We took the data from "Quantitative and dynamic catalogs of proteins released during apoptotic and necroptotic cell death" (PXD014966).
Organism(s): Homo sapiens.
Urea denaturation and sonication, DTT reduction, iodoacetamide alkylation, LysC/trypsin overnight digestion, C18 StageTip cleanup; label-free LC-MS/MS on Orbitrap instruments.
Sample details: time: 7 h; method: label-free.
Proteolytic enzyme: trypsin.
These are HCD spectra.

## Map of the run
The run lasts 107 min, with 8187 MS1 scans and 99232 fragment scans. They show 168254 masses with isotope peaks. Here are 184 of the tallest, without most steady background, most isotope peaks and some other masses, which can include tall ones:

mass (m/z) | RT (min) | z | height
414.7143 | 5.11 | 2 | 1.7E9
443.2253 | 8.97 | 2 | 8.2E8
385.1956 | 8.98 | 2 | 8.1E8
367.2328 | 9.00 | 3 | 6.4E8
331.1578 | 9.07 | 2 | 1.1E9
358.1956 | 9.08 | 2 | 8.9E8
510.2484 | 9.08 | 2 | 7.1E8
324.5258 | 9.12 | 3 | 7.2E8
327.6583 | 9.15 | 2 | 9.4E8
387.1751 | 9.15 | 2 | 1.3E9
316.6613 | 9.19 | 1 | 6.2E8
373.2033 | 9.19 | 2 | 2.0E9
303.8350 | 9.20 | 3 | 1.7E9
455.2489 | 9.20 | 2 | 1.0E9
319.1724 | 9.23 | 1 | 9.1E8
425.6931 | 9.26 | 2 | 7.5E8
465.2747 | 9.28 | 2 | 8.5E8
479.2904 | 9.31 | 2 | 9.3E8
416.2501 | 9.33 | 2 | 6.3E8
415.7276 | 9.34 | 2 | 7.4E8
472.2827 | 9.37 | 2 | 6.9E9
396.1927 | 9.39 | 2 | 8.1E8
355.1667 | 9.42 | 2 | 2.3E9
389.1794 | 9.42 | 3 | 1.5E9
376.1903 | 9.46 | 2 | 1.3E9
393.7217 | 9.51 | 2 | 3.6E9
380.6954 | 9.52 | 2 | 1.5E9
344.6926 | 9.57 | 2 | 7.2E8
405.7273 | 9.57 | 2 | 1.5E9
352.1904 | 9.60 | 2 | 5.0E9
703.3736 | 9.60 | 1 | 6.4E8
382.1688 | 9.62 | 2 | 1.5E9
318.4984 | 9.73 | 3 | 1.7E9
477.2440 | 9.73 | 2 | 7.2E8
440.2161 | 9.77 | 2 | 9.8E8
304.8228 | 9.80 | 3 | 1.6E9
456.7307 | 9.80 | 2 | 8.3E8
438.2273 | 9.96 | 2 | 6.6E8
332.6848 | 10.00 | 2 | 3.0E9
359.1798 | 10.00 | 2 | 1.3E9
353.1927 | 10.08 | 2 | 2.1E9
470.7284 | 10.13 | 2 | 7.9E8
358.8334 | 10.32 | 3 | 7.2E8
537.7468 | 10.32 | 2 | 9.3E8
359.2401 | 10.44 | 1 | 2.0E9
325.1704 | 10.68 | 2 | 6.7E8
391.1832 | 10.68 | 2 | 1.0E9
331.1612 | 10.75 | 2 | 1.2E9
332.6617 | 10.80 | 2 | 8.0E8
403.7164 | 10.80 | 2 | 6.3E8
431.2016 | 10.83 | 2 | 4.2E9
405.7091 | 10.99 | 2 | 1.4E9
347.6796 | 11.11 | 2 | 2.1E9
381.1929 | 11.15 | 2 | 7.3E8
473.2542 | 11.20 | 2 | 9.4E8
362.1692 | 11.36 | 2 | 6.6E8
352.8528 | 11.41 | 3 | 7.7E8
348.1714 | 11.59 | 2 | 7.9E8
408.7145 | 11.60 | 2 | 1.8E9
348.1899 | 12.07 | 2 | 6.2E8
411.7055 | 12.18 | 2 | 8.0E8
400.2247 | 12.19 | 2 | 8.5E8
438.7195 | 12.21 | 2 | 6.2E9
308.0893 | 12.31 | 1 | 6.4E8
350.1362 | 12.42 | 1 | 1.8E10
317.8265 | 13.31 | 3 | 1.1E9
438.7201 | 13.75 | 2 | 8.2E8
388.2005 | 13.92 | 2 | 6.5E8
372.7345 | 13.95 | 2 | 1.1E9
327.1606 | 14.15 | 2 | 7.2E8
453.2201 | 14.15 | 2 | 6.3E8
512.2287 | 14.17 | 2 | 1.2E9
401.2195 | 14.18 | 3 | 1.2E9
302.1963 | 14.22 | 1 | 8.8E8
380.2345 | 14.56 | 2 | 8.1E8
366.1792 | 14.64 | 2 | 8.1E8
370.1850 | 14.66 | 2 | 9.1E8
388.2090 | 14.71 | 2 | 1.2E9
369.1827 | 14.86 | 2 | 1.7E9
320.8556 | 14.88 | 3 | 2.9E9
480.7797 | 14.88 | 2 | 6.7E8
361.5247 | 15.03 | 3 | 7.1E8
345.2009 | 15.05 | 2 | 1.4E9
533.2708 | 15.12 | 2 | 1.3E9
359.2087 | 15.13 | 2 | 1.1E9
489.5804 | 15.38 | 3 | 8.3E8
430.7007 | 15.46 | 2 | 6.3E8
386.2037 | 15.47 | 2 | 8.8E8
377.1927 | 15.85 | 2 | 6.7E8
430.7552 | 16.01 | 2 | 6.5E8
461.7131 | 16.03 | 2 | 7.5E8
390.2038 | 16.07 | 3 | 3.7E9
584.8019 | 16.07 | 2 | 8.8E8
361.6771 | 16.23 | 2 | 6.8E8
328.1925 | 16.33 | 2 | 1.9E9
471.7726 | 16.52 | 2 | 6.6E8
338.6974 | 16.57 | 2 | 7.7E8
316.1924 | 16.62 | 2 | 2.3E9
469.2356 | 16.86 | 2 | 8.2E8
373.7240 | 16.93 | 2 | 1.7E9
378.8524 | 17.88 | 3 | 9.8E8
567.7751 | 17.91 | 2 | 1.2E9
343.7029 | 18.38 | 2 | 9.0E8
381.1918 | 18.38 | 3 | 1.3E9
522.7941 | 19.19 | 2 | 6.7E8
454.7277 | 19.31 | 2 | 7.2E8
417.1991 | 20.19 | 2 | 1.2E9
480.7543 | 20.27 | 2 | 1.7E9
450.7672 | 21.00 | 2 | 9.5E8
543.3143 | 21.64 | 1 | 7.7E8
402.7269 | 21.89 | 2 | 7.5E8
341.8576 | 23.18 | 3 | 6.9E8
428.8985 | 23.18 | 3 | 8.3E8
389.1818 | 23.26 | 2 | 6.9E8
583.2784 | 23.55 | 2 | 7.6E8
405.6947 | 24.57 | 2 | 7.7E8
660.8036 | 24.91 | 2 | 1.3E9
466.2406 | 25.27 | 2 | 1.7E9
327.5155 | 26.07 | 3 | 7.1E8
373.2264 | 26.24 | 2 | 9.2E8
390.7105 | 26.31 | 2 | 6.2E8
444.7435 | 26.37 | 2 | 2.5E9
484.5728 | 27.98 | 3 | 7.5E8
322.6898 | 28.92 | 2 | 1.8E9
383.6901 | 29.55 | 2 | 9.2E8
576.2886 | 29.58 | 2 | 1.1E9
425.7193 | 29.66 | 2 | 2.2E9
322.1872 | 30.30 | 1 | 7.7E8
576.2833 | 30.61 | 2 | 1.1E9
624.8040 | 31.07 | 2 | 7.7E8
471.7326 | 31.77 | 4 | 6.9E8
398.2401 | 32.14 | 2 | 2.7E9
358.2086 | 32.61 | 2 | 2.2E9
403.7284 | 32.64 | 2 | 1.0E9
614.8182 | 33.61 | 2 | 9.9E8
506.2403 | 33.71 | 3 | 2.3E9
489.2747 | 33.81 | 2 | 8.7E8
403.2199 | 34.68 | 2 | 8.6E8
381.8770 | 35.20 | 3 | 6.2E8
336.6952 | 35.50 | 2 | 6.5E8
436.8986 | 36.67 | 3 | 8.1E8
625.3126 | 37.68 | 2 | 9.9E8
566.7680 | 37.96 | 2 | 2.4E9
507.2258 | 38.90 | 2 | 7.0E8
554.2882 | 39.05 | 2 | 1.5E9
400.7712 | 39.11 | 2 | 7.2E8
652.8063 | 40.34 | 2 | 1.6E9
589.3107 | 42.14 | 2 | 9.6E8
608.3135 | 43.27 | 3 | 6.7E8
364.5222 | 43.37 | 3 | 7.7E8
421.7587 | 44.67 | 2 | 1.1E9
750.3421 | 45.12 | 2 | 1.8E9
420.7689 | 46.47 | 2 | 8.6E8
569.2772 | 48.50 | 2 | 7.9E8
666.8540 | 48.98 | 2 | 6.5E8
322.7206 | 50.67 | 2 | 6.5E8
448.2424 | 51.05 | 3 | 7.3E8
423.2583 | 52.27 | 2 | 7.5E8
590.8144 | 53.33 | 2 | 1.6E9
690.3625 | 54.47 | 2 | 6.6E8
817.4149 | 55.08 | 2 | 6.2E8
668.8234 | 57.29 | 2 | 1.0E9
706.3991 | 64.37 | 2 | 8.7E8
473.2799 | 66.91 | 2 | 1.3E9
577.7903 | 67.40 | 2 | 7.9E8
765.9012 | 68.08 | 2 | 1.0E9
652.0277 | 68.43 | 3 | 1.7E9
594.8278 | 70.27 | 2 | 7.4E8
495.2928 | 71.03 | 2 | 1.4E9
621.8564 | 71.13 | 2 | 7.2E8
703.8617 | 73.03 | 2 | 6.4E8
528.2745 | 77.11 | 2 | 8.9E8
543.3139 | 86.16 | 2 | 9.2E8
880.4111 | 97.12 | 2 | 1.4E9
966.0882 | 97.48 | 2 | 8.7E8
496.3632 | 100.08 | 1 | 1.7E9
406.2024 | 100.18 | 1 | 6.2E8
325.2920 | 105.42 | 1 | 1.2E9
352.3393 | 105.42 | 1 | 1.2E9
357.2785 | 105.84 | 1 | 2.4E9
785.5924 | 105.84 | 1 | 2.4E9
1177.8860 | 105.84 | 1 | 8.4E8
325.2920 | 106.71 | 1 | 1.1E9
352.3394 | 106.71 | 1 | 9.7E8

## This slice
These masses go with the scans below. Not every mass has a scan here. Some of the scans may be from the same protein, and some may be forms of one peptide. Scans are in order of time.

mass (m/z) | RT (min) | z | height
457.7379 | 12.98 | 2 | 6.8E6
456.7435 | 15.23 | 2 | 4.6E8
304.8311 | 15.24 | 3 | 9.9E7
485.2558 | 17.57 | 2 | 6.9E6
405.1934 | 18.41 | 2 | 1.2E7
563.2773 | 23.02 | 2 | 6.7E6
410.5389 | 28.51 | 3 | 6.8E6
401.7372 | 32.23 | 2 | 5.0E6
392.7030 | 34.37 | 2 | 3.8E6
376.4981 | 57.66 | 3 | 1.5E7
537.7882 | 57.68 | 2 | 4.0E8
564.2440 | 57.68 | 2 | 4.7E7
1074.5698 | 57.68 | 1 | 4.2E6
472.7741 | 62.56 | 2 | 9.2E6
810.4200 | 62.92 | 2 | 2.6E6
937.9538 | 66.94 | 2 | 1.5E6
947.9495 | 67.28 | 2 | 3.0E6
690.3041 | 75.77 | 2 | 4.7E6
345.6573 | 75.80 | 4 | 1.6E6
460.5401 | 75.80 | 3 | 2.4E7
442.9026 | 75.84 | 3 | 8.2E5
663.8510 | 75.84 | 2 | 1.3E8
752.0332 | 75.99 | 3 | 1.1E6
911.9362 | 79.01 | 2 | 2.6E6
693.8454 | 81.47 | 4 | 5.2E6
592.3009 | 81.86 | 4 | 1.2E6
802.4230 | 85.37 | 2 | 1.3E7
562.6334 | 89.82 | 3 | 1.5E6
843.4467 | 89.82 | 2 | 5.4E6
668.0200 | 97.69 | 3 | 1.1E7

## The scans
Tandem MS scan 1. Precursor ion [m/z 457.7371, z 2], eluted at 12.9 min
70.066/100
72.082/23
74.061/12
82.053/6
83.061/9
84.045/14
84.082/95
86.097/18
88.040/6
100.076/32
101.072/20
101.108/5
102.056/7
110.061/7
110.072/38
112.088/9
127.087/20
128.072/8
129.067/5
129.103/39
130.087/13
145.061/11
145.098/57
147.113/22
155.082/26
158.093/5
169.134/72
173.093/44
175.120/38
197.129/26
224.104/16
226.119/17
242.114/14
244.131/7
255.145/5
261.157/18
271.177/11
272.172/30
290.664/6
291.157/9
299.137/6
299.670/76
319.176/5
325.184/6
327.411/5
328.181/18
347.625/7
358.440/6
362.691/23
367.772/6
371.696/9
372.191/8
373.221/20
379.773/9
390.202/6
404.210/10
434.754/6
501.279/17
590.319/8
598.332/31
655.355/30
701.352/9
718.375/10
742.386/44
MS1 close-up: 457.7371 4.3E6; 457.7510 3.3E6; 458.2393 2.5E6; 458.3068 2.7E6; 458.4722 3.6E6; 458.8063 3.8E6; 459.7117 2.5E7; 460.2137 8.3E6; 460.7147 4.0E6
Proposed peptides:
1. ATSGPQTPR (0.99)
Peak annotations:
| m/z | ion |
|---|---|
| 70.066 | P immonium |
| 74.061 | T immonium |
| 84.045 | Q-NH3 immonium |
| 101.072 | Q immonium |
| 112.088 | R-NH3 immonium |
| 145.061 | internal-SG |
| 145.098 | a2 |
| 155.082 | b2-H2O |
| 158.093 | y1-NH3 |
| 173.093 | b2 |
| 175.120 | y1 |
| 226.119 | internal-PQ |
| 242.114 | b3-H2O |
| 255.145 | y2-NH3 |
| 272.172 | y2 |
| 290.664 | y5-H2O++ |
| 291.157 | y5-NH3++ |
| 299.137 | b4-H2O |
| 299.670 | y5++ |
| 319.176 | y6-H2O++ |
| 328.181 | y6++ |
| 362.691 | y7-H2O++ |
| 371.696 | y7++ |
| 373.221 | y3 |
| 501.279 | y4 |
| 598.332 | y5 |
| 655.355 | y6 |
| 742.386 | y7 |

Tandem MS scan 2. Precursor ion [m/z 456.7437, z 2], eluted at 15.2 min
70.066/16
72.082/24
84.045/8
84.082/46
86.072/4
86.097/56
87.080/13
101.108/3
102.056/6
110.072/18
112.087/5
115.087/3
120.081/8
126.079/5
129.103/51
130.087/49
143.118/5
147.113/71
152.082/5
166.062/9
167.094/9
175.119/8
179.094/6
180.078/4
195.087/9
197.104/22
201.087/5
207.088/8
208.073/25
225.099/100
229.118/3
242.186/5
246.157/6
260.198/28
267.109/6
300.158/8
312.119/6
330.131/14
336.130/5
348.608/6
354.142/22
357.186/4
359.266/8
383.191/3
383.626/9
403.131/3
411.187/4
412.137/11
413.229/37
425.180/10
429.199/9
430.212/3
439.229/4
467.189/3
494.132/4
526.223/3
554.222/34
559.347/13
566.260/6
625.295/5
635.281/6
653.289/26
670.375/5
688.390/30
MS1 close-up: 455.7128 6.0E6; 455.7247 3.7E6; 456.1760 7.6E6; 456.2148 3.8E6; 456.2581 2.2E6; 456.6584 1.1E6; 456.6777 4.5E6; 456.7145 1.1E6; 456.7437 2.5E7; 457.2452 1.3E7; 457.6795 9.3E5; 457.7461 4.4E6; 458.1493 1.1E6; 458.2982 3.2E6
Proposed peptides:
1. SHEAEVLK (0.99)
Peak annotations:
| m/z | ion |
|---|---|
| 72.082 | V immonium |
| 84.045 | E-H2O immonium |
| 84.082 | K-NH3 immonium |
| 86.097 | L/I immonium |
| 101.108 | K immonium |
| 102.056 | E immonium |
| 110.072 | H immonium |
| 129.103 | y1-H2O |
| 130.087 | y1-NH3 |
| 147.113 | y1 |
| 197.104 | a2 |
| 201.087 | internal-EA |
| 207.088 | b2-H2O |
| 225.099 | b2 |
| 229.118 | internal-EV |
| 242.186 | y2-H2O |
| 260.198 | y2 |
| 267.109 | internal-HE |
| 300.158 | internal-AEV |
| 312.119 | internal-EAE-H2O |
| 330.131 | internal-EAE |
| 336.130 | b3-H2O |
| 354.142 | b3 |
| 359.266 | y3 |
| 413.229 | y7++ |
| 425.180 | b4 |
| 429.199 | internal-EAEV |
| 467.189 | internal-HEAE |
| 554.222 | b5 |
| 559.347 | y5 |
| 625.295 | a6 |
| 635.281 | b6-H2O |
| 653.289 | b6 |
| 670.375 | y6-H2O |
| 688.390 | y6 |

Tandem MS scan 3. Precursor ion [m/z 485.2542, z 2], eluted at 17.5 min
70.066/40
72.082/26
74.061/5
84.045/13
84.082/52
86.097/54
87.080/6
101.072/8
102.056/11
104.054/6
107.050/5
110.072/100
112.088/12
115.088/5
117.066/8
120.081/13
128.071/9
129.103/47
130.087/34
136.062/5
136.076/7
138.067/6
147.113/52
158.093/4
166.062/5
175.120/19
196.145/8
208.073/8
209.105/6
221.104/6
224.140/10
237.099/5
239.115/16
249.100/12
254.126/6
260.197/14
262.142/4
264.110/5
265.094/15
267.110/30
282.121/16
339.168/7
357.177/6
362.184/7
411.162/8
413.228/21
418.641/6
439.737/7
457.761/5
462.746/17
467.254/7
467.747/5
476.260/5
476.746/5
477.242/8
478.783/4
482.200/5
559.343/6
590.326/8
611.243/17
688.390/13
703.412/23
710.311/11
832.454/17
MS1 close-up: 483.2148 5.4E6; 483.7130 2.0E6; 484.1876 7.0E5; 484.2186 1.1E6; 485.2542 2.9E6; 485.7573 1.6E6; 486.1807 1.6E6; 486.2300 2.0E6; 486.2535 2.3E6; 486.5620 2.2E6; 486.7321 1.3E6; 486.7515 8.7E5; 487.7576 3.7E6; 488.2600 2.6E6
Relative to scan 2, this peptide measures about 57.02 Da heavier. Shared peaks include that scan's y1, y2, y5, y6 and y7++. Moved by the same mass: that scan's b2 to 282.121, b3 to 411.162, b4 to 482.200, b5 to 611.243, b6 to 710.311.
Proposed peptides:
1. (cam)-SHEAEVLK (0.85)
Peak annotations:
| m/z | ion |
|---|---|
| 72.082 | V immonium |
| 84.045 | E-H2O immonium |
| 84.082 | K-NH3 immonium |
| 86.097 | L/I immonium |
| 102.056 | E immonium |
| 110.072 | H immonium |
| 117.066 | a1 |
| 129.103 | y1-H2O |
| 130.087 | y1-NH3 |
| 147.113 | y1 |
| 239.115 | internal-HE-CO |
| 249.100 | internal-HE-H2O |
| 254.126 | a2 |
| 260.197 | y2 |
| 264.110 | b2-H2O |
| 267.110 | internal-HE |
| 282.121 | b2 |
| 411.162 | b3 |
| 413.228 | y7++ |
| 476.746 | p-NH3++ |
| 482.200 | b4 |
| 559.343 | y5 |
| 611.243 | b5 |
| 688.390 | y6 |
| 710.311 | b6 |

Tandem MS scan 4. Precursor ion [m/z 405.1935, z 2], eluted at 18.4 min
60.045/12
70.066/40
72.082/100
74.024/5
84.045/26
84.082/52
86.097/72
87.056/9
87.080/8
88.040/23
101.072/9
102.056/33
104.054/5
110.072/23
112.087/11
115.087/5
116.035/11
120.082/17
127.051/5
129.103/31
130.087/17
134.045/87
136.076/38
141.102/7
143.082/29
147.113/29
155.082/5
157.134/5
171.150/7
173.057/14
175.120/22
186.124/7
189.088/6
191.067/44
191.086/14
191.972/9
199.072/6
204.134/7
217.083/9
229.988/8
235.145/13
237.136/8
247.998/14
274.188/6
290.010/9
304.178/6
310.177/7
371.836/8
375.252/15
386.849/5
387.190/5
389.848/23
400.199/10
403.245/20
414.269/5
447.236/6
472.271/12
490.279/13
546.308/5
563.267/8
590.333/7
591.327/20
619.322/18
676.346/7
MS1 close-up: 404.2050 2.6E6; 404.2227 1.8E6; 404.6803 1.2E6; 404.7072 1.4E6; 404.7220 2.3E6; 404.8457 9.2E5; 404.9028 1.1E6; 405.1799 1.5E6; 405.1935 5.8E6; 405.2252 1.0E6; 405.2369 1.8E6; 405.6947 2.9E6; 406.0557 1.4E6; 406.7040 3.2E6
Proposed peptides:
1. RFVSEGD (0.95)
Peak annotations:
| m/z | ion |
|---|---|
| 60.045 | S immonium |
| 72.082 | V immonium |
| 84.045 | E-H2O immonium |
| 88.040 | D immonium |
| 102.056 | E immonium |
| 112.087 | R-NH3 immonium |
| 116.035 | y1-H2O |
| 120.082 | F immonium |
| 134.045 | y1 |
| 173.057 | y2-H2O |
| 191.067 | y2 |
| 304.178 | b2 |
| 375.252 | a3 |
| 403.245 | b3 |
| 472.271 | b4-H2O |
| 490.279 | b4 |
| 591.327 | a5 |
| 619.322 | b5 |
| 676.346 | b6 |

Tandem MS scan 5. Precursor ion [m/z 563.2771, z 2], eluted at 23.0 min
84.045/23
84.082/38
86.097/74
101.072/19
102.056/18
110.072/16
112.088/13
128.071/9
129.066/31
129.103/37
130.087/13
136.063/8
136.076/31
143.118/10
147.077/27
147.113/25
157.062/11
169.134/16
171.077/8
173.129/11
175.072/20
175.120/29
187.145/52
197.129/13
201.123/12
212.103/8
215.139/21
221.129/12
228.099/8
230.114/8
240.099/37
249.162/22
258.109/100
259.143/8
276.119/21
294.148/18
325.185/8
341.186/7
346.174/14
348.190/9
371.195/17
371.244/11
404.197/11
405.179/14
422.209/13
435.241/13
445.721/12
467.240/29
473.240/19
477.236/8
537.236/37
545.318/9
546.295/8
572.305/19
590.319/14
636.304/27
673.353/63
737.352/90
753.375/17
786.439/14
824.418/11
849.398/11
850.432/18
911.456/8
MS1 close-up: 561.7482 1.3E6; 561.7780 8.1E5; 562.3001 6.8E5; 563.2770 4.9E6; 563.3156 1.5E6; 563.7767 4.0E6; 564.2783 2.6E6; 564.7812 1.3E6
Proposed peptides:
1. SSTITVDQM(ox)K (0.99)
Peak annotations:
| m/z | ion |
|---|---|
| 84.045 | Q-NH3 immonium |
| 84.082 | K-NH3 immonium |
| 86.097 | L/I immonium |
| 101.072 | Q immonium |
| 129.103 | y1-H2O |
| 130.087 | y1-NH3 |
| 147.077 | a2 |
| 147.113 | y1 |
| 157.062 | b2-H2O |
| 173.129 | internal-TV-CO |
| 175.072 | b2 |
| 187.145 | internal-TI-CO |
| 197.129 | internal-TI-H2O |
| 201.123 | internal-TV |
| 215.139 | internal-TI |
| 258.109 | b3-H2O |
| 276.119 | b3 |
| 294.148 | y2 |
| 371.195 | b4-H2O |
| 404.197 | y3-H2O |
| 405.179 | y3-NH3 |
| 422.209 | y3 |
| 467.240 | y8-H2O++ |
| 473.240 | y4-CH4SO |
| 537.236 | y4 |
| 572.305 | y5-CH4SO |
| 636.304 | y5 |
| 673.353 | y6-CH4SO |
| 737.352 | y6 |
| 786.439 | y7-CH4SO |
| 850.432 | y7 |

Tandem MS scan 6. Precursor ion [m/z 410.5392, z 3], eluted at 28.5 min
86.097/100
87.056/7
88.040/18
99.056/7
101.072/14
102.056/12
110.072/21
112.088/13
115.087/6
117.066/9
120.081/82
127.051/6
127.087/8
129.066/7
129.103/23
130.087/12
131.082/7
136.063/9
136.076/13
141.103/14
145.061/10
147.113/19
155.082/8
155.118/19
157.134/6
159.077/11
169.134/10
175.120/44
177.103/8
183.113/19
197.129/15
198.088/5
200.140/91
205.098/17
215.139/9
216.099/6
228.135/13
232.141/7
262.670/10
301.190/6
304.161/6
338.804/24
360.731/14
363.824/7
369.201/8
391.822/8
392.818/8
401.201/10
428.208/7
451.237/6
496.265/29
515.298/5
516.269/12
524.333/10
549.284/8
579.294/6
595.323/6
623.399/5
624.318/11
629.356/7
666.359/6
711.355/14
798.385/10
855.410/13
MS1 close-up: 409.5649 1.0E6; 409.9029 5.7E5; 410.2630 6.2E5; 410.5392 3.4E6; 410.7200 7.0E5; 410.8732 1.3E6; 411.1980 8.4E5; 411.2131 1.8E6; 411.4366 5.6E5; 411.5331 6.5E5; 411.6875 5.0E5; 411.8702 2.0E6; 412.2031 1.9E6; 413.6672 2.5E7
Proposed peptides:
1. NIFGSSQSPHR (0.99)
Peak annotations:
| m/z | ion |
|---|---|
| 86.097 | L/I immonium |
| 87.056 | a1 |
| 101.072 | Q immonium |
| 110.072 | H immonium |
| 112.088 | R-NH3 immonium |
| 117.066 | internal-GS-CO |
| 120.081 | F immonium |
| 127.051 | internal-GS-H2O |
| 145.061 | internal-GS |
| 175.120 | y1 |
| 177.103 | internal-FG-CO |
| 198.088 | internal-SQ-H2O |
| 200.140 | a2 |
| 205.098 | internal-FG |
| 216.099 | internal-SQ |
| 228.135 | b2 |
| 428.208 | y8++ |
| 496.265 | y4 |
| 549.284 | y10-H2O++ |
| 624.318 | y5 |
| 711.355 | y6 |
| 798.385 | y7 |
| 855.410 | y8 |

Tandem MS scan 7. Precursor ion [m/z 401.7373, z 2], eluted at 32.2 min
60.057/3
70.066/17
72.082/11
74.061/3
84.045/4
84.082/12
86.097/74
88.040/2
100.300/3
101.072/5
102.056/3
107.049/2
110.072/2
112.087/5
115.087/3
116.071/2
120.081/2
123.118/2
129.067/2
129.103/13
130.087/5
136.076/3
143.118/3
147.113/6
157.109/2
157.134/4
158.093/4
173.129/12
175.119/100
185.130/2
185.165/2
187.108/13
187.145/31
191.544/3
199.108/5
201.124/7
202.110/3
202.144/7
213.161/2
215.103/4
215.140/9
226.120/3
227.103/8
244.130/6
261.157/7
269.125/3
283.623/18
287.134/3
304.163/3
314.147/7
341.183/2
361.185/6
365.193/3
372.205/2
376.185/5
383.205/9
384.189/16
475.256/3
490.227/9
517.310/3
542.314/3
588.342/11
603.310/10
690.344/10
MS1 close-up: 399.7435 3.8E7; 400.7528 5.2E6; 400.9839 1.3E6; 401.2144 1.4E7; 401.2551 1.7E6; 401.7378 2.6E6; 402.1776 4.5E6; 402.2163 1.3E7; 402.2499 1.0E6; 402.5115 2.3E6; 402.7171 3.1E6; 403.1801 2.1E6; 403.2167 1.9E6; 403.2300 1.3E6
Proposed peptides:
1. TLLVDNK (0.99)
Peak annotations:
| m/z | ion |
|---|---|
| 72.082 | V immonium |
| 74.061 | a1 |
| 84.082 | K-NH3 immonium |
| 86.097 | L/I immonium |
| 88.040 | D immonium |
| 129.103 | y1-H2O |
| 130.087 | y1-NH3 |
| 147.113 | y1 |
| 187.145 | a2 |
| 215.140 | b2 |
| 244.130 | y2-NH3 |
| 261.157 | y2 |
| 376.185 | y3 |
| 475.256 | y4 |
| 542.314 | b5 |
| 588.342 | y5 |

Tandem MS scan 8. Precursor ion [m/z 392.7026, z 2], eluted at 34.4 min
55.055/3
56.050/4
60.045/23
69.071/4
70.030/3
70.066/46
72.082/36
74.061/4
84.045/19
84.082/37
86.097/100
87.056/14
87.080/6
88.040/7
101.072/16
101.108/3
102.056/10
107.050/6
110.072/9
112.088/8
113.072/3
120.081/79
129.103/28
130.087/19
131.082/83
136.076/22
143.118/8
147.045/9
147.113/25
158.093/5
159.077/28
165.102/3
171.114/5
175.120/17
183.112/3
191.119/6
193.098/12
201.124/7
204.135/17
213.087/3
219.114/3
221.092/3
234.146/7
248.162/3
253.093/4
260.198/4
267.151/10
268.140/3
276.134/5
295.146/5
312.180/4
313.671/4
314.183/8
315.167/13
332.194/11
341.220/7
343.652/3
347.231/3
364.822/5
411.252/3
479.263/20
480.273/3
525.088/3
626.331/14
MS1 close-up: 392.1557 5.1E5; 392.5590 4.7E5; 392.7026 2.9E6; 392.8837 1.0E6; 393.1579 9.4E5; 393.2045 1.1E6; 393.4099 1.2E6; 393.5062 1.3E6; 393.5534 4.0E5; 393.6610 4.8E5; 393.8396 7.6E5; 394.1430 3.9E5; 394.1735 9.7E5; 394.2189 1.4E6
Proposed peptides:
1. SAFFQGK (0.99)
Peak annotations:
| m/z | ion |
|---|---|
| 60.045 | a1 |
| 84.045 | Q-NH3 immonium |
| 84.082 | K-NH3 immonium |
| 101.072 | Q immonium |
| 101.108 | K immonium |
| 120.081 | F immonium |
| 129.103 | y1-H2O |
| 130.087 | y1-NH3 |
| 131.082 | a2 |
| 147.113 | y1 |
| 159.077 | b2 |
| 204.135 | y2 |
| 313.671 | y5++ |
| 314.183 | y3-H2O |
| 315.167 | y3-NH3 |
| 332.194 | y3 |
| 479.263 | y4 |
| 626.331 | y5 |

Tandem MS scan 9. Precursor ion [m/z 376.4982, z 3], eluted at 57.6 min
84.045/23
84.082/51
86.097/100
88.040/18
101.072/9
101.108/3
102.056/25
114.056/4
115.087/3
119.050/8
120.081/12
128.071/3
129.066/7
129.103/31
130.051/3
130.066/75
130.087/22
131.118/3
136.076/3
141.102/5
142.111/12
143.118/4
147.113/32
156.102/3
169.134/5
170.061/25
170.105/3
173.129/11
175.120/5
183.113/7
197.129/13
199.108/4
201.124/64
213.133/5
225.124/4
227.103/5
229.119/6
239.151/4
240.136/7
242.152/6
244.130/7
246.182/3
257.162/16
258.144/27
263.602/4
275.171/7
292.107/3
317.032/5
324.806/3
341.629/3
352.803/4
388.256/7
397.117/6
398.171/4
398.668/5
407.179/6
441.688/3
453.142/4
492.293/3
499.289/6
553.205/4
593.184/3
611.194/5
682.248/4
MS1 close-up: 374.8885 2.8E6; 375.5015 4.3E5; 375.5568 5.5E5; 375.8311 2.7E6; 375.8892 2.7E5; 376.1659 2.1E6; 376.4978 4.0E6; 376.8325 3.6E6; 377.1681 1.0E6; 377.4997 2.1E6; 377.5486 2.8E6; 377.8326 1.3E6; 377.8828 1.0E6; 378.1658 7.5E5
Proposed peptides:
1. DLSLEEIQK and an iron(III) ion in place of three protons (+52.911 Da), position not fixed by the fragments (0.90)
Peak annotations:
| m/z | ion |
|---|---|
| 84.045 | E-H2O immonium |
| 84.082 | K-NH3 immonium |
| 86.097 | L/I immonium |
| 88.040 | a1 |
| 101.072 | Q immonium |
| 101.108 | K immonium |
| 102.056 | E immonium |
| 129.103 | y1-H2O |
| 130.087 | y1-NH3 |
| 147.113 | y1 |
| 201.124 | a2 |
| 229.119 | b2 |
| 257.162 | y2-H2O |
| 258.144 | y2-NH3 |
| 275.171 | y2 |
| 388.256 | y3 |
| 499.289 | y4-H2O |
| 593.184 | b5-H2O |
| 611.194 | b5 |

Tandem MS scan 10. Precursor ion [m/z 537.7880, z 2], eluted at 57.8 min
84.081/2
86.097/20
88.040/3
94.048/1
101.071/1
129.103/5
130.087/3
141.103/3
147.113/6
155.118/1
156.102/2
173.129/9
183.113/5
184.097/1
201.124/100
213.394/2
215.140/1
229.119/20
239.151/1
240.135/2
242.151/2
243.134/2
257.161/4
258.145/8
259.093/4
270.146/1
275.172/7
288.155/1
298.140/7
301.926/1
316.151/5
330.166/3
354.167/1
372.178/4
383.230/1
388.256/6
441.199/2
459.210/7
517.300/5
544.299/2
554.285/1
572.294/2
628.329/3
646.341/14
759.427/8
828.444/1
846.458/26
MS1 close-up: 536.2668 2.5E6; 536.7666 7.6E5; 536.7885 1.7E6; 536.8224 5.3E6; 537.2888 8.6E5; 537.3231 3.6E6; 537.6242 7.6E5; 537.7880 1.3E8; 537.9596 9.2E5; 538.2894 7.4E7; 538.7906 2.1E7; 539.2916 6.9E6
Compared with scan 9, the neutral mass is about 52.91 Da lighter. Shared peaks include scan 9's b2, y1, y2 and y3.
Proposed peptides:
1. DLSLEEIQK (0.99)
Peak annotations:
| m/z | ion |
|---|---|
| 84.081 | K-NH3 immonium |
| 86.097 | L/I immonium |
| 88.040 | a1 |
| 101.071 | Q immonium |
| 129.103 | y1-H2O |
| 130.087 | y1-NH3 |
| 147.113 | y1 |
| 201.124 | a2 |
| 215.140 | internal-LE-CO |
| 229.119 | b2 |
| 242.151 | internal-IQ |
| 243.134 | internal-LE |
| 257.161 | y2-H2O |
| 258.145 | y2-NH3 |
| 259.093 | internal-EE |
| 275.172 | y2 |
| 288.155 | a3 |
| 298.140 | b3-H2O |
| 316.151 | b3 |
| 330.166 | internal-SLE |
| 354.167 | internal-LEE-H2O |
| 372.178 | internal-LEE |
| 388.256 | y3 |
| 459.210 | internal-SLEE |
| 517.300 | y4 |
| 628.329 | y5-H2O |
| 646.341 | y5 |
| 759.427 | y6 |
| 828.444 | y7-H2O |
| 846.458 | y7 |

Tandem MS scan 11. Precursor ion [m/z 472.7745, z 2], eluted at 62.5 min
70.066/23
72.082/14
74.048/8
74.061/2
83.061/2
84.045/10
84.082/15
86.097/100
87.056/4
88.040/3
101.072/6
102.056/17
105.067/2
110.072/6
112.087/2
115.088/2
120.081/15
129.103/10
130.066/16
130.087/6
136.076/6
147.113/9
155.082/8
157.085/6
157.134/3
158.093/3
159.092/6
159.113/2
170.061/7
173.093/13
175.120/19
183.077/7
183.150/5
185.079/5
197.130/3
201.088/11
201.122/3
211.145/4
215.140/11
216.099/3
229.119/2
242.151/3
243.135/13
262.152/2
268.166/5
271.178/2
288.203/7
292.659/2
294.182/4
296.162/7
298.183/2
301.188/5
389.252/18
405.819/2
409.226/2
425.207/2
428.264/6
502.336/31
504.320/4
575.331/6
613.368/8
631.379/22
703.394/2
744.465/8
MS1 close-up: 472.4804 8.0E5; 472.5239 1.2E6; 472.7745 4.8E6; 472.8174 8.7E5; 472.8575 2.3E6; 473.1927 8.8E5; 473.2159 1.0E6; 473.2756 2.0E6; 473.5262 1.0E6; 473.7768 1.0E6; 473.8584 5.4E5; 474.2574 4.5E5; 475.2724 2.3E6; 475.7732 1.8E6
Proposed peptides:
1. EALELTLR (0.99)
Peak annotations:
| m/z | ion |
|---|---|
| 74.061 | T immonium |
| 84.045 | E-H2O immonium |
| 86.097 | L/I immonium |
| 102.056 | a1 |
| 112.087 | R-NH3 immonium |
| 158.093 | y1-NH3 |
| 173.093 | a2 |
| 175.120 | y1 |
| 183.077 | b2-H2O |
| 197.130 | internal-LT-H2O |
| 201.088 | b2 |
| 215.140 | internal-LT |
| 243.135 | internal-LE |
| 271.178 | y2-NH3 |
| 288.203 | y2 |
| 296.162 | b3-H2O |
| 389.252 | y3 |
| 425.207 | b4-H2O |
| 502.336 | y4 |
| 613.368 | y5-H2O |
| 631.379 | y5 |
| 744.465 | y6 |

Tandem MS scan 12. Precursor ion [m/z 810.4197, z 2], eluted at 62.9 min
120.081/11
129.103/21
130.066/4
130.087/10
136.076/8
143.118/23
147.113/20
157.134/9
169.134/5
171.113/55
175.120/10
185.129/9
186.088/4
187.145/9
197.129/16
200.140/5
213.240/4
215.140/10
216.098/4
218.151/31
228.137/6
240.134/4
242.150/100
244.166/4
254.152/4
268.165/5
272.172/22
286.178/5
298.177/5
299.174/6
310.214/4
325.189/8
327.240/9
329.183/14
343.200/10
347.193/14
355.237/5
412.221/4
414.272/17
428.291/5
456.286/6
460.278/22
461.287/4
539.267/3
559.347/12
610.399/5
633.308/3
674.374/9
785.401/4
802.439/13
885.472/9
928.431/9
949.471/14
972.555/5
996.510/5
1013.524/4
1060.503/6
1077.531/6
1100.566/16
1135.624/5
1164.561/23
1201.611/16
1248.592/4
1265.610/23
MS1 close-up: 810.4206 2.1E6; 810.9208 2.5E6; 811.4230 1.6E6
Proposed peptides:
1. GLALTSQM(ox)QDVLEAK (0.99)
Peak annotations:
| m/z | ion |
|---|---|
| 129.103 | y1-H2O |
| 130.087 | y1-NH3 |
| 143.118 | a2 |
| 147.113 | y1 |
| 157.134 | internal-LA-CO |
| 171.113 | b2 |
| 185.129 | internal-LA |
| 187.145 | internal-LT-CO |
| 197.129 | internal-LT-H2O |
| 200.140 | y2-H2O |
| 215.140 | internal-LT |
| 216.098 | internal-SQ |
| 218.151 | y2 |
| 242.150 | b3 |
| 268.165 | internal-ALT-H2O |
| 286.178 | internal-ALT |
| 327.240 | a4 |
| 329.183 | y3-H2O |
| 347.193 | y3 |
| 355.237 | b4 |
| 428.291 | a5 |
| 456.286 | b5 |
| 460.278 | y4 |
| 539.267 | y9++ |
| 559.347 | y5 |
| 633.308 | y11++ |
| 674.374 | y6 |
| 785.401 | y7-NH3 |
| 802.439 | y7 |
| 885.472 | y8-CH4SO |
| 949.471 | y8 |
| 1013.524 | y9-CH4SO |
| 1060.503 | y9-NH3 |
| 1077.531 | y9 |
| 1100.566 | y10-CH4SO |
| 1164.561 | y10 |
| 1201.611 | y11-CH4SO |
| 1248.592 | y11-NH3 |
| 1265.610 | y11 |

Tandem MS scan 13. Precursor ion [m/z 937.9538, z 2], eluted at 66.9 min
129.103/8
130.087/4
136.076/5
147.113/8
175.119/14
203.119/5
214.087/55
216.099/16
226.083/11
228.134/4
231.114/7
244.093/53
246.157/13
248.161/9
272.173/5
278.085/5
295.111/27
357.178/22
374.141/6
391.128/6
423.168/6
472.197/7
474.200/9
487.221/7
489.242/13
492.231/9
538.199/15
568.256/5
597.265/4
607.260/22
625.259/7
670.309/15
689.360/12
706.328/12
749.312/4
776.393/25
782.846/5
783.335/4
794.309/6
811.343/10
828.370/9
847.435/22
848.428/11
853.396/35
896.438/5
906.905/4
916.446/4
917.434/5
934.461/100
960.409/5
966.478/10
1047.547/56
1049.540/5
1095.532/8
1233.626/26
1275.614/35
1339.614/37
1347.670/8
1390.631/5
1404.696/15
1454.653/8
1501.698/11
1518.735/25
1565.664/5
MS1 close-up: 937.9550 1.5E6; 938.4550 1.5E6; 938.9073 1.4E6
Proposed peptides:
1. NEINGNWISASSINEAR (0.99)
Peak annotations:
| m/z | ion |
|---|---|
| 175.119 | y1 |
| 216.099 | a2 |
| 226.083 | b2-H2O |
| 228.134 | internal-IN |
| 244.093 | b2 |
| 246.157 | y2 |
| 357.178 | b3 |
| 472.197 | internal-NGNW |
| 489.242 | y4 |
| 625.259 | b6-NH3 |
| 689.360 | y6 |
| 776.393 | y7 |
| 811.343 | b7-NH3 |
| 828.370 | b7 |
| 847.435 | y8 |
| 916.446 | y9-H2O |
| 917.434 | y9-NH3 |
| 934.461 | y9 |
| 1047.547 | y10 |
| 1233.626 | y11 |
| 1347.670 | y12 |
| 1404.696 | y13 |
| 1501.698 | y14-NH3 |
| 1518.735 | y14 |

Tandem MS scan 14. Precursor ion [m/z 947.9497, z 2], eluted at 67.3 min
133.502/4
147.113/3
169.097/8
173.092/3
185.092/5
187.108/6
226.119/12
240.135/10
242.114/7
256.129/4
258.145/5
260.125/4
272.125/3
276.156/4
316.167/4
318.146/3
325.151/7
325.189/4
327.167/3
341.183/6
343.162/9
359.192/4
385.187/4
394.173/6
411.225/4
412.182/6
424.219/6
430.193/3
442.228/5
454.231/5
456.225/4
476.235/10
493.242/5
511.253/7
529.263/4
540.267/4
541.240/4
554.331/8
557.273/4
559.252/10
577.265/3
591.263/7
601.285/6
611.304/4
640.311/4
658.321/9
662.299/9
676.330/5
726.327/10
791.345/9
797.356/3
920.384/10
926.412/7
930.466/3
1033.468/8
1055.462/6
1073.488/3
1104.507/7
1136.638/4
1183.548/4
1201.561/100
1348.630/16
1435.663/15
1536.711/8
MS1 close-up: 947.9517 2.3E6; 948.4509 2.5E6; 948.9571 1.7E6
Proposed peptides:
1. VSATTSFPALEEADAEEK (0.99)
Peak annotations:
| m/z | ion |
|---|---|
| 147.113 | y1 |
| 169.097 | b2-H2O |
| 173.092 | internal-AT |
| 187.108 | b2 |
| 240.135 | b3-H2O |
| 242.114 | internal-SAT-H2O |
| 258.145 | b3 |
| 260.125 | internal-SAT |
| 276.156 | y2 |
| 316.167 | internal-FPA |
| 341.183 | b4-H2O |
| 359.192 | b4 |
| 411.225 | internal-PALE |
| 442.228 | b5-H2O |
| 476.235 | y4 |
| 529.263 | b6-H2O |
| 540.267 | internal-PALEE |
| 591.263 | y5 |
| 601.285 | y11++ |
| 611.304 | internal-PALEEA |
| 662.299 | y6 |
| 676.330 | b7-H2O |
| 791.345 | y7 |
| 920.384 | y8 |
| 1033.468 | y9 |
| 1104.507 | y10 |
| 1183.548 | y11-H2O |
| 1201.561 | y11 |
| 1348.630 | y12 |
| 1435.663 | y13 |
| 1536.711 | y14 |

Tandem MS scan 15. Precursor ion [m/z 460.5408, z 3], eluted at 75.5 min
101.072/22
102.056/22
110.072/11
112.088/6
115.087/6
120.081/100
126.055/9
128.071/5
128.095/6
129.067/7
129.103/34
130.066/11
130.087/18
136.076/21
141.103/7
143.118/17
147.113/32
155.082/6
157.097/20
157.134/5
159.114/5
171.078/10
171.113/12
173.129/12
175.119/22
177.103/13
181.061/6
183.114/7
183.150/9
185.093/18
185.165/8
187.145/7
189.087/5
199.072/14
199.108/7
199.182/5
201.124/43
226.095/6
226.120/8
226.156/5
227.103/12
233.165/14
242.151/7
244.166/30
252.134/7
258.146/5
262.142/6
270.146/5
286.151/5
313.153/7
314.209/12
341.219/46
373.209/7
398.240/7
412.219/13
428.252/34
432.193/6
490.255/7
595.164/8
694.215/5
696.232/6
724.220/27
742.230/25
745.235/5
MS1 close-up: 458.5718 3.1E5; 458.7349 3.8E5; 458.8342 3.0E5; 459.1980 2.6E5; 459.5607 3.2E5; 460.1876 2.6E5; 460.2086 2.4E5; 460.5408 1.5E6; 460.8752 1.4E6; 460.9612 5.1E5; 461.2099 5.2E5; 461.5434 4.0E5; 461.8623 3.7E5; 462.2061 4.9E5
Proposed peptides:
1. ESVPEFPLSPPK, carrying an iron(III) ion in place of three protons (+52.911 Da) at an undetermined site (0.90)
Peak annotations:
| m/z | ion |
|---|---|
| 102.056 | a1 |
| 120.081 | F immonium |
| 129.103 | y1-H2O |
| 130.087 | y1-NH3 |
| 147.113 | y1 |
| 157.097 | internal-SP-CO |
| 171.113 | y3++ |
| 173.129 | internal-LS-CO |
| 183.114 | internal-LS-H2O |
| 185.093 | internal-SP |
| 189.087 | a2 |
| 199.072 | b2-H2O |
| 201.124 | internal-LS |
| 226.156 | y2-H2O |
| 244.166 | y2 |
| 341.219 | y3 |
| 428.252 | y4 |
| 595.164 | b5 |
| 724.220 | b6-H2O |
| 742.230 | b6 |

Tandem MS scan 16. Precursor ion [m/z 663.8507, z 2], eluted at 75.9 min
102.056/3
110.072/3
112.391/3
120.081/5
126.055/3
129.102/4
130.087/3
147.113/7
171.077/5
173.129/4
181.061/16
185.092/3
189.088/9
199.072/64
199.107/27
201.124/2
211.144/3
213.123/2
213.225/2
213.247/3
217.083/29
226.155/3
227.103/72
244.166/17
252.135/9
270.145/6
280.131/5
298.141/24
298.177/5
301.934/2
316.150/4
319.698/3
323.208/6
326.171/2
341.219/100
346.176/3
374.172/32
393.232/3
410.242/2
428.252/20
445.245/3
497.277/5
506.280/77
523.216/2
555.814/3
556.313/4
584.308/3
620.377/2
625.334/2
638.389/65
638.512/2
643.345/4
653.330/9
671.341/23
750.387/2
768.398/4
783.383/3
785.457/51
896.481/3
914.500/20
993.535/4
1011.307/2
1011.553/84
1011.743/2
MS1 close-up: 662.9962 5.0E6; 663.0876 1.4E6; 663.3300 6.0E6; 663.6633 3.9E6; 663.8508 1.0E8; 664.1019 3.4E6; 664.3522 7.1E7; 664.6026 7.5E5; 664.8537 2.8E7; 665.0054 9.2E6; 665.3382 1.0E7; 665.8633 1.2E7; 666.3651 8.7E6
Against scan 15, this peptide measures about 52.91 Da lighter. Recurring here: that scan's y1, y2, y3 and y4.
Proposed peptides:
1. ESVPEFPLSPPK (0.99)
Peak annotations:
| m/z | ion |
|---|---|
| 102.056 | a1 |
| 120.081 | F immonium |
| 129.102 | y1-H2O |
| 130.087 | y1-NH3 |
| 147.113 | y1 |
| 173.129 | internal-LS-CO |
| 185.092 | internal-SP |
| 189.088 | a2 |
| 199.072 | b2-H2O |
| 199.107 | internal-PE-CO |
| 201.124 | internal-LS |
| 211.144 | internal-PL |
| 217.083 | b2 |
| 226.155 | y2-H2O |
| 227.103 | internal-PE |
| 244.166 | y2 |
| 298.141 | b3-H2O |
| 298.177 | internal-PLS |
| 316.150 | b3 |
| 319.698 | y6++ |
| 323.208 | y3-H2O |
| 326.171 | internal-VPE |
| 341.219 | y3 |
| 374.172 | internal-PEF |
| 393.232 | y7++ |
| 410.242 | y4-H2O |
| 428.252 | y4 |
| 445.245 | internal-FPLS |
| 497.277 | y9-H2O++ |
| 506.280 | y9++ |
| 555.814 | y10++ |
| 584.308 | internal-PEFPL |
| 620.377 | y6-H2O |
| 638.389 | y6 |
| 671.341 | internal-PEFPLS |
| 785.457 | y7 |
| 896.481 | y8-H2O |
| 914.500 | y8 |
| 993.535 | y9-H2O |
| 1011.553 | y9 |

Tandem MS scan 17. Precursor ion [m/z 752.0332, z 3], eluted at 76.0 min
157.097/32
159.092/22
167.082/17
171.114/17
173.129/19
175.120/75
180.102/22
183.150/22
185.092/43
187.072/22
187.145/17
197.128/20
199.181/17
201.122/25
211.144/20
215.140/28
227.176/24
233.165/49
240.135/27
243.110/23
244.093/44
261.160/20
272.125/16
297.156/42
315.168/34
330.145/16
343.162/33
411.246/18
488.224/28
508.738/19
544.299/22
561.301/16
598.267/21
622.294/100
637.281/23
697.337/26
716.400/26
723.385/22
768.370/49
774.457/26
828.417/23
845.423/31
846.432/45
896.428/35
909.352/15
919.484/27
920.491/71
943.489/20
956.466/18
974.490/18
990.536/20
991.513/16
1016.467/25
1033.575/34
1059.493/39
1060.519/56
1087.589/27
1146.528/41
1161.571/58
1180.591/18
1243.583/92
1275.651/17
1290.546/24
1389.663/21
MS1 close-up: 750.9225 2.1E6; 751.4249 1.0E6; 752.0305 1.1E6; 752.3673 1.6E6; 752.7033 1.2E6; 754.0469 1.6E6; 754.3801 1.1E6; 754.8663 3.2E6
Proposed peptides:
1. ADGVVLM(ox)YDITSQESFAHVR (0.90)
Peak annotations:
| m/z | ion |
|---|---|
| 175.120 | y1 |
| 187.072 | b2 |
| 244.093 | b3 |
| 272.125 | internal-DGV |
| 315.168 | a4 |
| 343.162 | b4 |
| 411.246 | y3 |
| 768.370 | y13-NH3++ |
| 845.423 | y7 |
| 956.466 | y16++ |
| 1060.519 | y9 |
| 1161.571 | y10 |
| 1389.663 | y12 |

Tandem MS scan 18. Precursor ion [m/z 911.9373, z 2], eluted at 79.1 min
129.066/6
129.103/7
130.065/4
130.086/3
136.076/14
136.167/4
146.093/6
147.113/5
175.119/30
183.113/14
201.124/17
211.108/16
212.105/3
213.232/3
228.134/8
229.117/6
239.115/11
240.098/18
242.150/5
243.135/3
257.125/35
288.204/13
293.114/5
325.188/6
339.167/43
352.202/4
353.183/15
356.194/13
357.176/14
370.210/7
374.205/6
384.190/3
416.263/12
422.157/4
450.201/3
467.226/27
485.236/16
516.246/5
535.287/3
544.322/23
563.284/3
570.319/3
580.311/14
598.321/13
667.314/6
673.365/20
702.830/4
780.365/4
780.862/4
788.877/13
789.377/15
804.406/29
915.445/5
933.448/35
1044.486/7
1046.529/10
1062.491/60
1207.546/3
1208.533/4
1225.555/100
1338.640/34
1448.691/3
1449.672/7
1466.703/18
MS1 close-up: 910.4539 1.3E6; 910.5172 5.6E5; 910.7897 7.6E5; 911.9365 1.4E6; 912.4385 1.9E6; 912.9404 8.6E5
Proposed peptides:
1. EVQQLYEEMEQQIR (0.99)
Peak annotations:
| m/z | ion |
|---|---|
| 136.076 | Y immonium |
| 175.119 | y1 |
| 201.124 | a2 |
| 211.108 | b2-H2O |
| 228.134 | internal-VQ |
| 229.117 | b2 |
| 242.150 | internal-QL |
| 257.125 | internal-QQ |
| 288.204 | y2 |
| 293.114 | internal-YE |
| 339.167 | b3-H2O |
| 356.194 | internal-VQQ |
| 357.176 | b3 |
| 370.210 | internal-QQL |
| 416.263 | y3 |
| 422.157 | internal-YEE |
| 467.226 | y7++ |
| 485.236 | b4 |
| 544.322 | y4 |
| 580.311 | b5-H2O |
| 598.321 | b5 |
| 673.365 | y5 |
| 788.877 | y12-H2O++ |
| 789.377 | y12-H2O++ isotope |
| 804.406 | y6 |
| 915.445 | y7-H2O |
| 933.448 | y7 |
| 1044.486 | y8-H2O |
| 1062.491 | y8 |
| 1207.546 | y9-H2O |
| 1208.533 | y9-NH3 |
| 1225.555 | y9 |
| 1338.640 | y10 |
| 1448.691 | y11-H2O |
| 1449.672 | y11-NH3 |
| 1466.703 | y11 |

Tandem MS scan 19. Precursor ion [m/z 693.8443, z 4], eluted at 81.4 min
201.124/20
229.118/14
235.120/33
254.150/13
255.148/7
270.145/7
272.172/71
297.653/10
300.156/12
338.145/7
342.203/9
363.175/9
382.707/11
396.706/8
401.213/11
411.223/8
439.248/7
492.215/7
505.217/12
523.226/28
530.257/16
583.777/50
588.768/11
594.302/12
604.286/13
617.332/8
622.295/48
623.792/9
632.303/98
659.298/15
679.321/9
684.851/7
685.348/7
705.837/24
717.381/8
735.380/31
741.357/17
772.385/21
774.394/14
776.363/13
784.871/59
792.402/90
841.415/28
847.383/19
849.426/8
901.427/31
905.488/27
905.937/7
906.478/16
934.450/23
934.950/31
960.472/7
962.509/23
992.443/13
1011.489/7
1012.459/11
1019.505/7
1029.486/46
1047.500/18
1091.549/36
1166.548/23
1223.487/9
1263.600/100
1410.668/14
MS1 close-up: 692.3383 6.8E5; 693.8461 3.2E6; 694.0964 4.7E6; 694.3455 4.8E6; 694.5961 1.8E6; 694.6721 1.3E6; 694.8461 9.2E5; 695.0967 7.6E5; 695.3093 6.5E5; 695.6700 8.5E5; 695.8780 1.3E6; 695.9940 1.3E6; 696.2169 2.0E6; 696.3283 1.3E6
Proposed peptides:
1. EAHGQVLGLGELSAFPHQELEEEPR (0.99)
Peak annotations:
| m/z | ion |
|---|---|
| 201.124 | internal-LS |
| 235.120 | internal-PH |
| 255.148 | y2-NH3 |
| 272.172 | y2 |
| 300.156 | internal-LGE |
| 338.145 | b3 |
| 363.175 | internal-PHQ |
| 396.706 | b8++ |
| 401.213 | y3 |
| 505.217 | b5-H2O |
| 523.226 | b5 |
| 530.257 | y4 |
| 583.777 | y9++ |
| 594.302 | b12-NH3++ |
| 622.295 | b6 |
| 623.792 | y10-NH3++ |
| 632.303 | y10++ |
| 659.298 | y5 |
| 705.837 | y11++ |
| 735.380 | b7 |
| 741.357 | y12++ |
| 772.385 | y6 |
| 774.394 | b8-H2O |
| 776.363 | y13-NH3++ |
| 784.871 | y13++ |
| 792.402 | b8 |
| 841.415 | y14++ |
| 901.427 | y7 |
| 905.488 | b9 |
| 905.937 | y15++ |
| 934.450 | y16++ |
| 934.950 | y16++ isotope |
| 962.509 | b10 |
| 1012.459 | y8-NH3 |
| 1019.505 | y18++ |
| 1029.486 | y8 |
| 1091.549 | b11 |
| 1166.548 | y9 |
| 1263.600 | y10 |
| 1410.668 | y11 |

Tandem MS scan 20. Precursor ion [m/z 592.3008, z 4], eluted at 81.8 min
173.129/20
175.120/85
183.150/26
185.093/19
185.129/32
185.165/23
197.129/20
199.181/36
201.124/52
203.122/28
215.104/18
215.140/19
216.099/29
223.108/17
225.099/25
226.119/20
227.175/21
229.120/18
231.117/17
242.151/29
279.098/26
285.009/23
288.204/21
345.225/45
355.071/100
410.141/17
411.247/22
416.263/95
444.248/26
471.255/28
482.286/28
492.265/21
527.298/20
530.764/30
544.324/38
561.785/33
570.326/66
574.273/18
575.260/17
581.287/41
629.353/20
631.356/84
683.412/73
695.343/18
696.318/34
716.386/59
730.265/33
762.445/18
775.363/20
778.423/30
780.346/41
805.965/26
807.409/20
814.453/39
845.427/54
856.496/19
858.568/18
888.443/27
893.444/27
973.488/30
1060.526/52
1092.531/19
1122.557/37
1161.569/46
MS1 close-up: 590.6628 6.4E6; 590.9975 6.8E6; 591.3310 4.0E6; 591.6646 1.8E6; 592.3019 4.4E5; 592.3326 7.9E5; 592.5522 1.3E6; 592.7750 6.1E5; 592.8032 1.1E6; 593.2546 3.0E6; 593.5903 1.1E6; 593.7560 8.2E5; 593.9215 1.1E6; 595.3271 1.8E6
Compared with scan 17, this peptide measures about 112.10 Da heavier. Recurring here: scan 17's y1, y3, y7, y9 and y10.
Proposed peptides:
1. KADGVVLMYDITSQESFAHVR (0.99)
Peak annotations:
| m/z | ion |
|---|---|
| 175.120 | y1 |
| 410.141 | internal-MYD |
| 411.247 | y3 |
| 471.255 | b5 |
| 482.286 | y4 |
| 530.764 | y9++ |
| 570.326 | b6 |
| 581.287 | y10++ |
| 629.353 | y5 |
| 683.412 | b7 |
| 695.343 | y12++ |
| 716.386 | y6 |
| 814.453 | b8 |
| 845.427 | y7 |
| 973.488 | y8 |
| 1060.526 | y9 |
| 1161.569 | y10 |

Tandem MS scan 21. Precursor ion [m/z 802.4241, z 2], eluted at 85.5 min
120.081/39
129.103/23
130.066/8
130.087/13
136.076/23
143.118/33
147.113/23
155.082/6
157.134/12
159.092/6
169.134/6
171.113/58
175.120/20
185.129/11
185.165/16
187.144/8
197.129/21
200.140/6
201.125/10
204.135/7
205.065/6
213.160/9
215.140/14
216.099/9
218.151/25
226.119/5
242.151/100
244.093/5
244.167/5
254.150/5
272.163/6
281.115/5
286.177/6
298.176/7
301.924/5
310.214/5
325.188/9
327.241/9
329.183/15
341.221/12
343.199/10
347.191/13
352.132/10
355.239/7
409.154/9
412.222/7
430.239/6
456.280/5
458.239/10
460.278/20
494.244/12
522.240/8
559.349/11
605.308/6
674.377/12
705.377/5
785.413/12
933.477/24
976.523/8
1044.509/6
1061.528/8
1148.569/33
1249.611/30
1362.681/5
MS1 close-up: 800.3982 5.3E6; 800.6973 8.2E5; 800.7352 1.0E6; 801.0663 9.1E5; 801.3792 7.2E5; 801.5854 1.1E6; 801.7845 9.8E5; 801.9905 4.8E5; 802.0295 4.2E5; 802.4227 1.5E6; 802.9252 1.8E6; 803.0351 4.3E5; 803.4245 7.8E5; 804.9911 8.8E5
Compared with scan 12, this peptide measures about 15.99 Da lighter. The peaks in common include that scan's b4, b5, y1, y2, y3, y4, y5 and y6. Shifted by that mass: scan 12's y8 to 933.477, y9 to 1061.528, y10 to 1148.569, y11 to 1249.611.
Proposed peptides:
1. GLALTSQMQDVLEAK (0.99)
Peak annotations:
| m/z | ion |
|---|---|
| 129.103 | y1-H2O |
| 130.087 | y1-NH3 |
| 143.118 | a2 |
| 147.113 | y1 |
| 157.134 | internal-LA-CO |
| 171.113 | b2 |
| 185.129 | internal-LA |
| 185.165 | internal-VL-CO |
| 187.144 | internal-LT-CO |
| 197.129 | internal-LT-H2O |
| 200.140 | y2-H2O |
| 201.125 | y2-NH3 |
| 213.160 | internal-VL |
| 215.140 | internal-LT |
| 216.099 | internal-SQ |
| 218.151 | y2 |
| 242.151 | b3 |
| 244.093 | internal-QD |
| 286.177 | internal-ALT |
| 327.241 | a4 |
| 329.183 | y3-H2O |
| 347.191 | y3 |
| 355.239 | b4 |
| 456.280 | b5 |
| 458.239 | y8-H2O++ |
| 460.278 | y4 |
| 559.349 | y5 |
| 674.377 | y6 |
| 785.413 | y7-NH3 |
| 933.477 | y8 |
| 1044.509 | y9-NH3 |
| 1061.528 | y9 |
| 1148.569 | y10 |
| 1249.611 | y11 |
| 1362.681 | y12 |

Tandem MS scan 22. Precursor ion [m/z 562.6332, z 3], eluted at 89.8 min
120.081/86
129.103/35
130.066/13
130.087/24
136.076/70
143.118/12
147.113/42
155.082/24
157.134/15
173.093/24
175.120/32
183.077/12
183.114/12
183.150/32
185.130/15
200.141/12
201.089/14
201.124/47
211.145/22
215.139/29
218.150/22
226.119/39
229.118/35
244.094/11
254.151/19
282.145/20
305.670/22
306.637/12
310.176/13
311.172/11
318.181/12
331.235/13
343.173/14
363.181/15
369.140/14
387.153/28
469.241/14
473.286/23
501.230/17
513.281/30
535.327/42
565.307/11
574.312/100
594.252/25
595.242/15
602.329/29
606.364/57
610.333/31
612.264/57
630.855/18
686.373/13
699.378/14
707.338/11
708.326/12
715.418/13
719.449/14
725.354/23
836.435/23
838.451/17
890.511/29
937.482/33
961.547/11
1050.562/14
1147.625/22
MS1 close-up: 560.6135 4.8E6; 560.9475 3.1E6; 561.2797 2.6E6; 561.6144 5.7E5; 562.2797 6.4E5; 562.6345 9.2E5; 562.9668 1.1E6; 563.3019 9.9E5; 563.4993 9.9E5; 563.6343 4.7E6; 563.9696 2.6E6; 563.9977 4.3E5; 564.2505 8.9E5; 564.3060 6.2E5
Proposed peptides:
1. QEEPQLAGNLAGFLAK (0.99)
Peak annotations:
| m/z | ion |
|---|---|
| 120.081 | F immonium |
| 129.103 | y1-H2O |
| 130.087 | y1-NH3 |
| 147.113 | y1 |
| 200.141 | y2-H2O |
| 201.124 | y2-NH3 |
| 218.150 | y2 |
| 318.181 | internal-GFL |
| 331.235 | y3 |
| 369.140 | b3-H2O |
| 387.153 | b3 |
| 535.327 | y5 |
| 594.252 | b5-H2O |
| 595.242 | b5-NH3 |
| 606.364 | y6 |
| 612.264 | b5 |
| 707.338 | b6-H2O |
| 708.326 | b6-NH3 |
| 719.449 | y7 |
| 725.354 | b6 |
| 890.511 | y9 |
| 961.547 | y10 |

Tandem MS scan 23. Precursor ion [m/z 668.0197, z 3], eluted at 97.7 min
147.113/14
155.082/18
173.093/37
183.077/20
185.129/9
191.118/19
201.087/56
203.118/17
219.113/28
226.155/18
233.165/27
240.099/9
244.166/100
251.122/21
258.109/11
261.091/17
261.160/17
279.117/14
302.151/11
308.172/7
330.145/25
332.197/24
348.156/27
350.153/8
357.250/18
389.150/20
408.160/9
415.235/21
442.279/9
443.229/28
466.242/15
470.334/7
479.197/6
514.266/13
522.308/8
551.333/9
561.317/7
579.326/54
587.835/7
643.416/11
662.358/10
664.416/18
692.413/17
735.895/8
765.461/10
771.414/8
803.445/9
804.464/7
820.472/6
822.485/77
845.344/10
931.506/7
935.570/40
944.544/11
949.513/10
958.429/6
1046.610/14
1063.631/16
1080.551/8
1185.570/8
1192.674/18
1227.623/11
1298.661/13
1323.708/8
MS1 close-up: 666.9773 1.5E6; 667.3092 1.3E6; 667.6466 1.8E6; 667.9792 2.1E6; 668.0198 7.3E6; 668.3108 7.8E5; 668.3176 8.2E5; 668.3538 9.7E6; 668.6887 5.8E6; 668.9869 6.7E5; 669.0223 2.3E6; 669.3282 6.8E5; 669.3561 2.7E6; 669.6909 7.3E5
Proposed peptides:
1. EAFLAFMEQLGTGHLLPK (0.99)
Peak annotations:
| m/z | ion |
|---|---|
| 147.113 | y1 |
| 173.093 | a2 |
| 183.077 | b2-H2O |
| 185.129 | internal-LA |
| 191.118 | internal-AF-CO |
| 201.087 | b2 |
| 219.113 | internal-AF |
| 226.155 | y2-H2O |
| 233.165 | internal-FL-CO |
| 240.099 | internal-EQ-H2O |
| 244.166 | y2 |
| 251.122 | internal-FM-CO |
| 258.109 | internal-EQ |
| 261.091 | internal-ME |
| 261.160 | internal-FL |
| 279.117 | internal-FM |
| 308.172 | internal-GHL |
| 330.145 | b3-H2O |
| 332.197 | internal-AFL |
| 348.156 | b3 |
| 350.153 | internal-AFM |
| 357.250 | y3 |
| 389.150 | internal-MEQ |
| 408.160 | internal-FME |
| 443.229 | b4-H2O |
| 470.334 | y4 |
| 479.197 | internal-AFME |
| 514.266 | b5-H2O |
| 587.835 | y11-H2O++ |
| 662.358 | y12++ |
| 664.416 | y6 |
| 735.895 | y13++ |
| 765.461 | y7 |
| 771.414 | y14++ |
| 822.485 | y8 |
| 935.570 | y9 |
| 1046.610 | y10-NH3 |
| 1063.631 | y10 |
| 1192.674 | y11 |
| 1323.708 | y12 |

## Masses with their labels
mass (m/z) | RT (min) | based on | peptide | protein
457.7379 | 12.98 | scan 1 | ATSGPQTPR | RAB44
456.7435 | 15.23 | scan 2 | SHEAEVLK | STMN1
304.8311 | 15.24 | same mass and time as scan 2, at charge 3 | SHEAEVLK | STMN1
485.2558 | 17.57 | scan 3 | (cam)-SHEAEVLK | STMN1
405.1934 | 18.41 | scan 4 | RFVSEGD | PDCD4
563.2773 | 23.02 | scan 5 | SSTITVDQM(ox)K | PDCD4
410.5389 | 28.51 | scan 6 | NIFGSSQSPHR | RAB44
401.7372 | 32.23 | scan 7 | TLLVDNK | RAB44
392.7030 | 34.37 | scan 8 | SAFFQGK | SCP2
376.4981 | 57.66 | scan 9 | DLSLEEIQK, carrying an iron(III) ion in place of three protons (+52.911 Da) at an undetermined site | STMN1 (or a close relative)
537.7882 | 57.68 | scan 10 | DLSLEEIQK | STMN1 (or a close relative)
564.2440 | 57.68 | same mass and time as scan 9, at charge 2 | DLSLEEIQK, carrying an iron(III) ion in place of three protons (+52.911 Da) at an undetermined site | STMN1 (or a close relative)
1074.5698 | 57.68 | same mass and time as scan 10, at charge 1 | DLSLEEIQK | STMN1 (or a close relative)
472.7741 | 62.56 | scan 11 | EALELTLR | RAB44
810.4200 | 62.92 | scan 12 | GLALTSQM(ox)QDVLEAK | RAB44
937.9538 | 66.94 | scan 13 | NEINGNWISASSINEAR | PDCD4
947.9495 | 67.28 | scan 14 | VSATTSFPALEEADAEEK | RAB44
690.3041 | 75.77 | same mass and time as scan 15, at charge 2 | ESVPEFPLSPPK, carrying an iron(III) ion in place of three protons (+52.911 Da) at an undetermined site | STMN1
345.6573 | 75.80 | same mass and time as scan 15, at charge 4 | ESVPEFPLSPPK with an iron(III) ion in place of three protons (+52.911 Da); the site is not settled | STMN1
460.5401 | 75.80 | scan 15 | ESVPEFPLSPPK plus an iron(III) ion in place of three protons (+52.911 Da), site not determined | STMN1
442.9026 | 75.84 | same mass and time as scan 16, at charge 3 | ESVPEFPLSPPK | STMN1
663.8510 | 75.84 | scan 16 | ESVPEFPLSPPK | STMN1
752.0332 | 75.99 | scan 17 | ADGVVLM(ox)YDITSQESFAHVR | RAB44
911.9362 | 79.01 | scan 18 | EVQQLYEEMEQQIR | RAB44
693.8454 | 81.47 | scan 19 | EAHGQVLGLGELSAFPHQELEEEPR | RAB44
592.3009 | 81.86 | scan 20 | KADGVVLMYDITSQESFAHVR | RAB44
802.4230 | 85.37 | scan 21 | GLALTSQMQDVLEAK | RAB44
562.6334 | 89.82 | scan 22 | QEEPQLAGNLAGFLAK | RAB44
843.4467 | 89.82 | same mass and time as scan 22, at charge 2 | QEEPQLAGNLAGFLAK | RAB44
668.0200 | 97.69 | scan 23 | EAFLAFMEQLGTGHLLPK | RAB44

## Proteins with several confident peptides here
- Scans 1, 6, 7, 11, 12, 14, 17, 18, 19, 20, 21, 22 and 23: 12 peptides of Ras-related protein Rab-44 (RAB44, Q7Z6P3). These scans cover residues 108-118, 130-165, 178-193, 206-213, 222-235, 249-263, 397-405, 651-675, 874-880 and 905-925 of its 1021 residues.
- Scans 2, 3, 9, 10, 15 and 16: 3 peptides of Stathmin (STMN1, P16949). These scans cover residues 30-41, 44-52 and 63-70 of its 149 residues. 1 of the peptides could also come from a close relative.
- Scans 4, 5 and 13: 3 peptides of Programmed cell death protein 4 (PDCD4, Q53EL6). These scans cover residues 38-54, 393-402 and 454-460 of its 469 residues.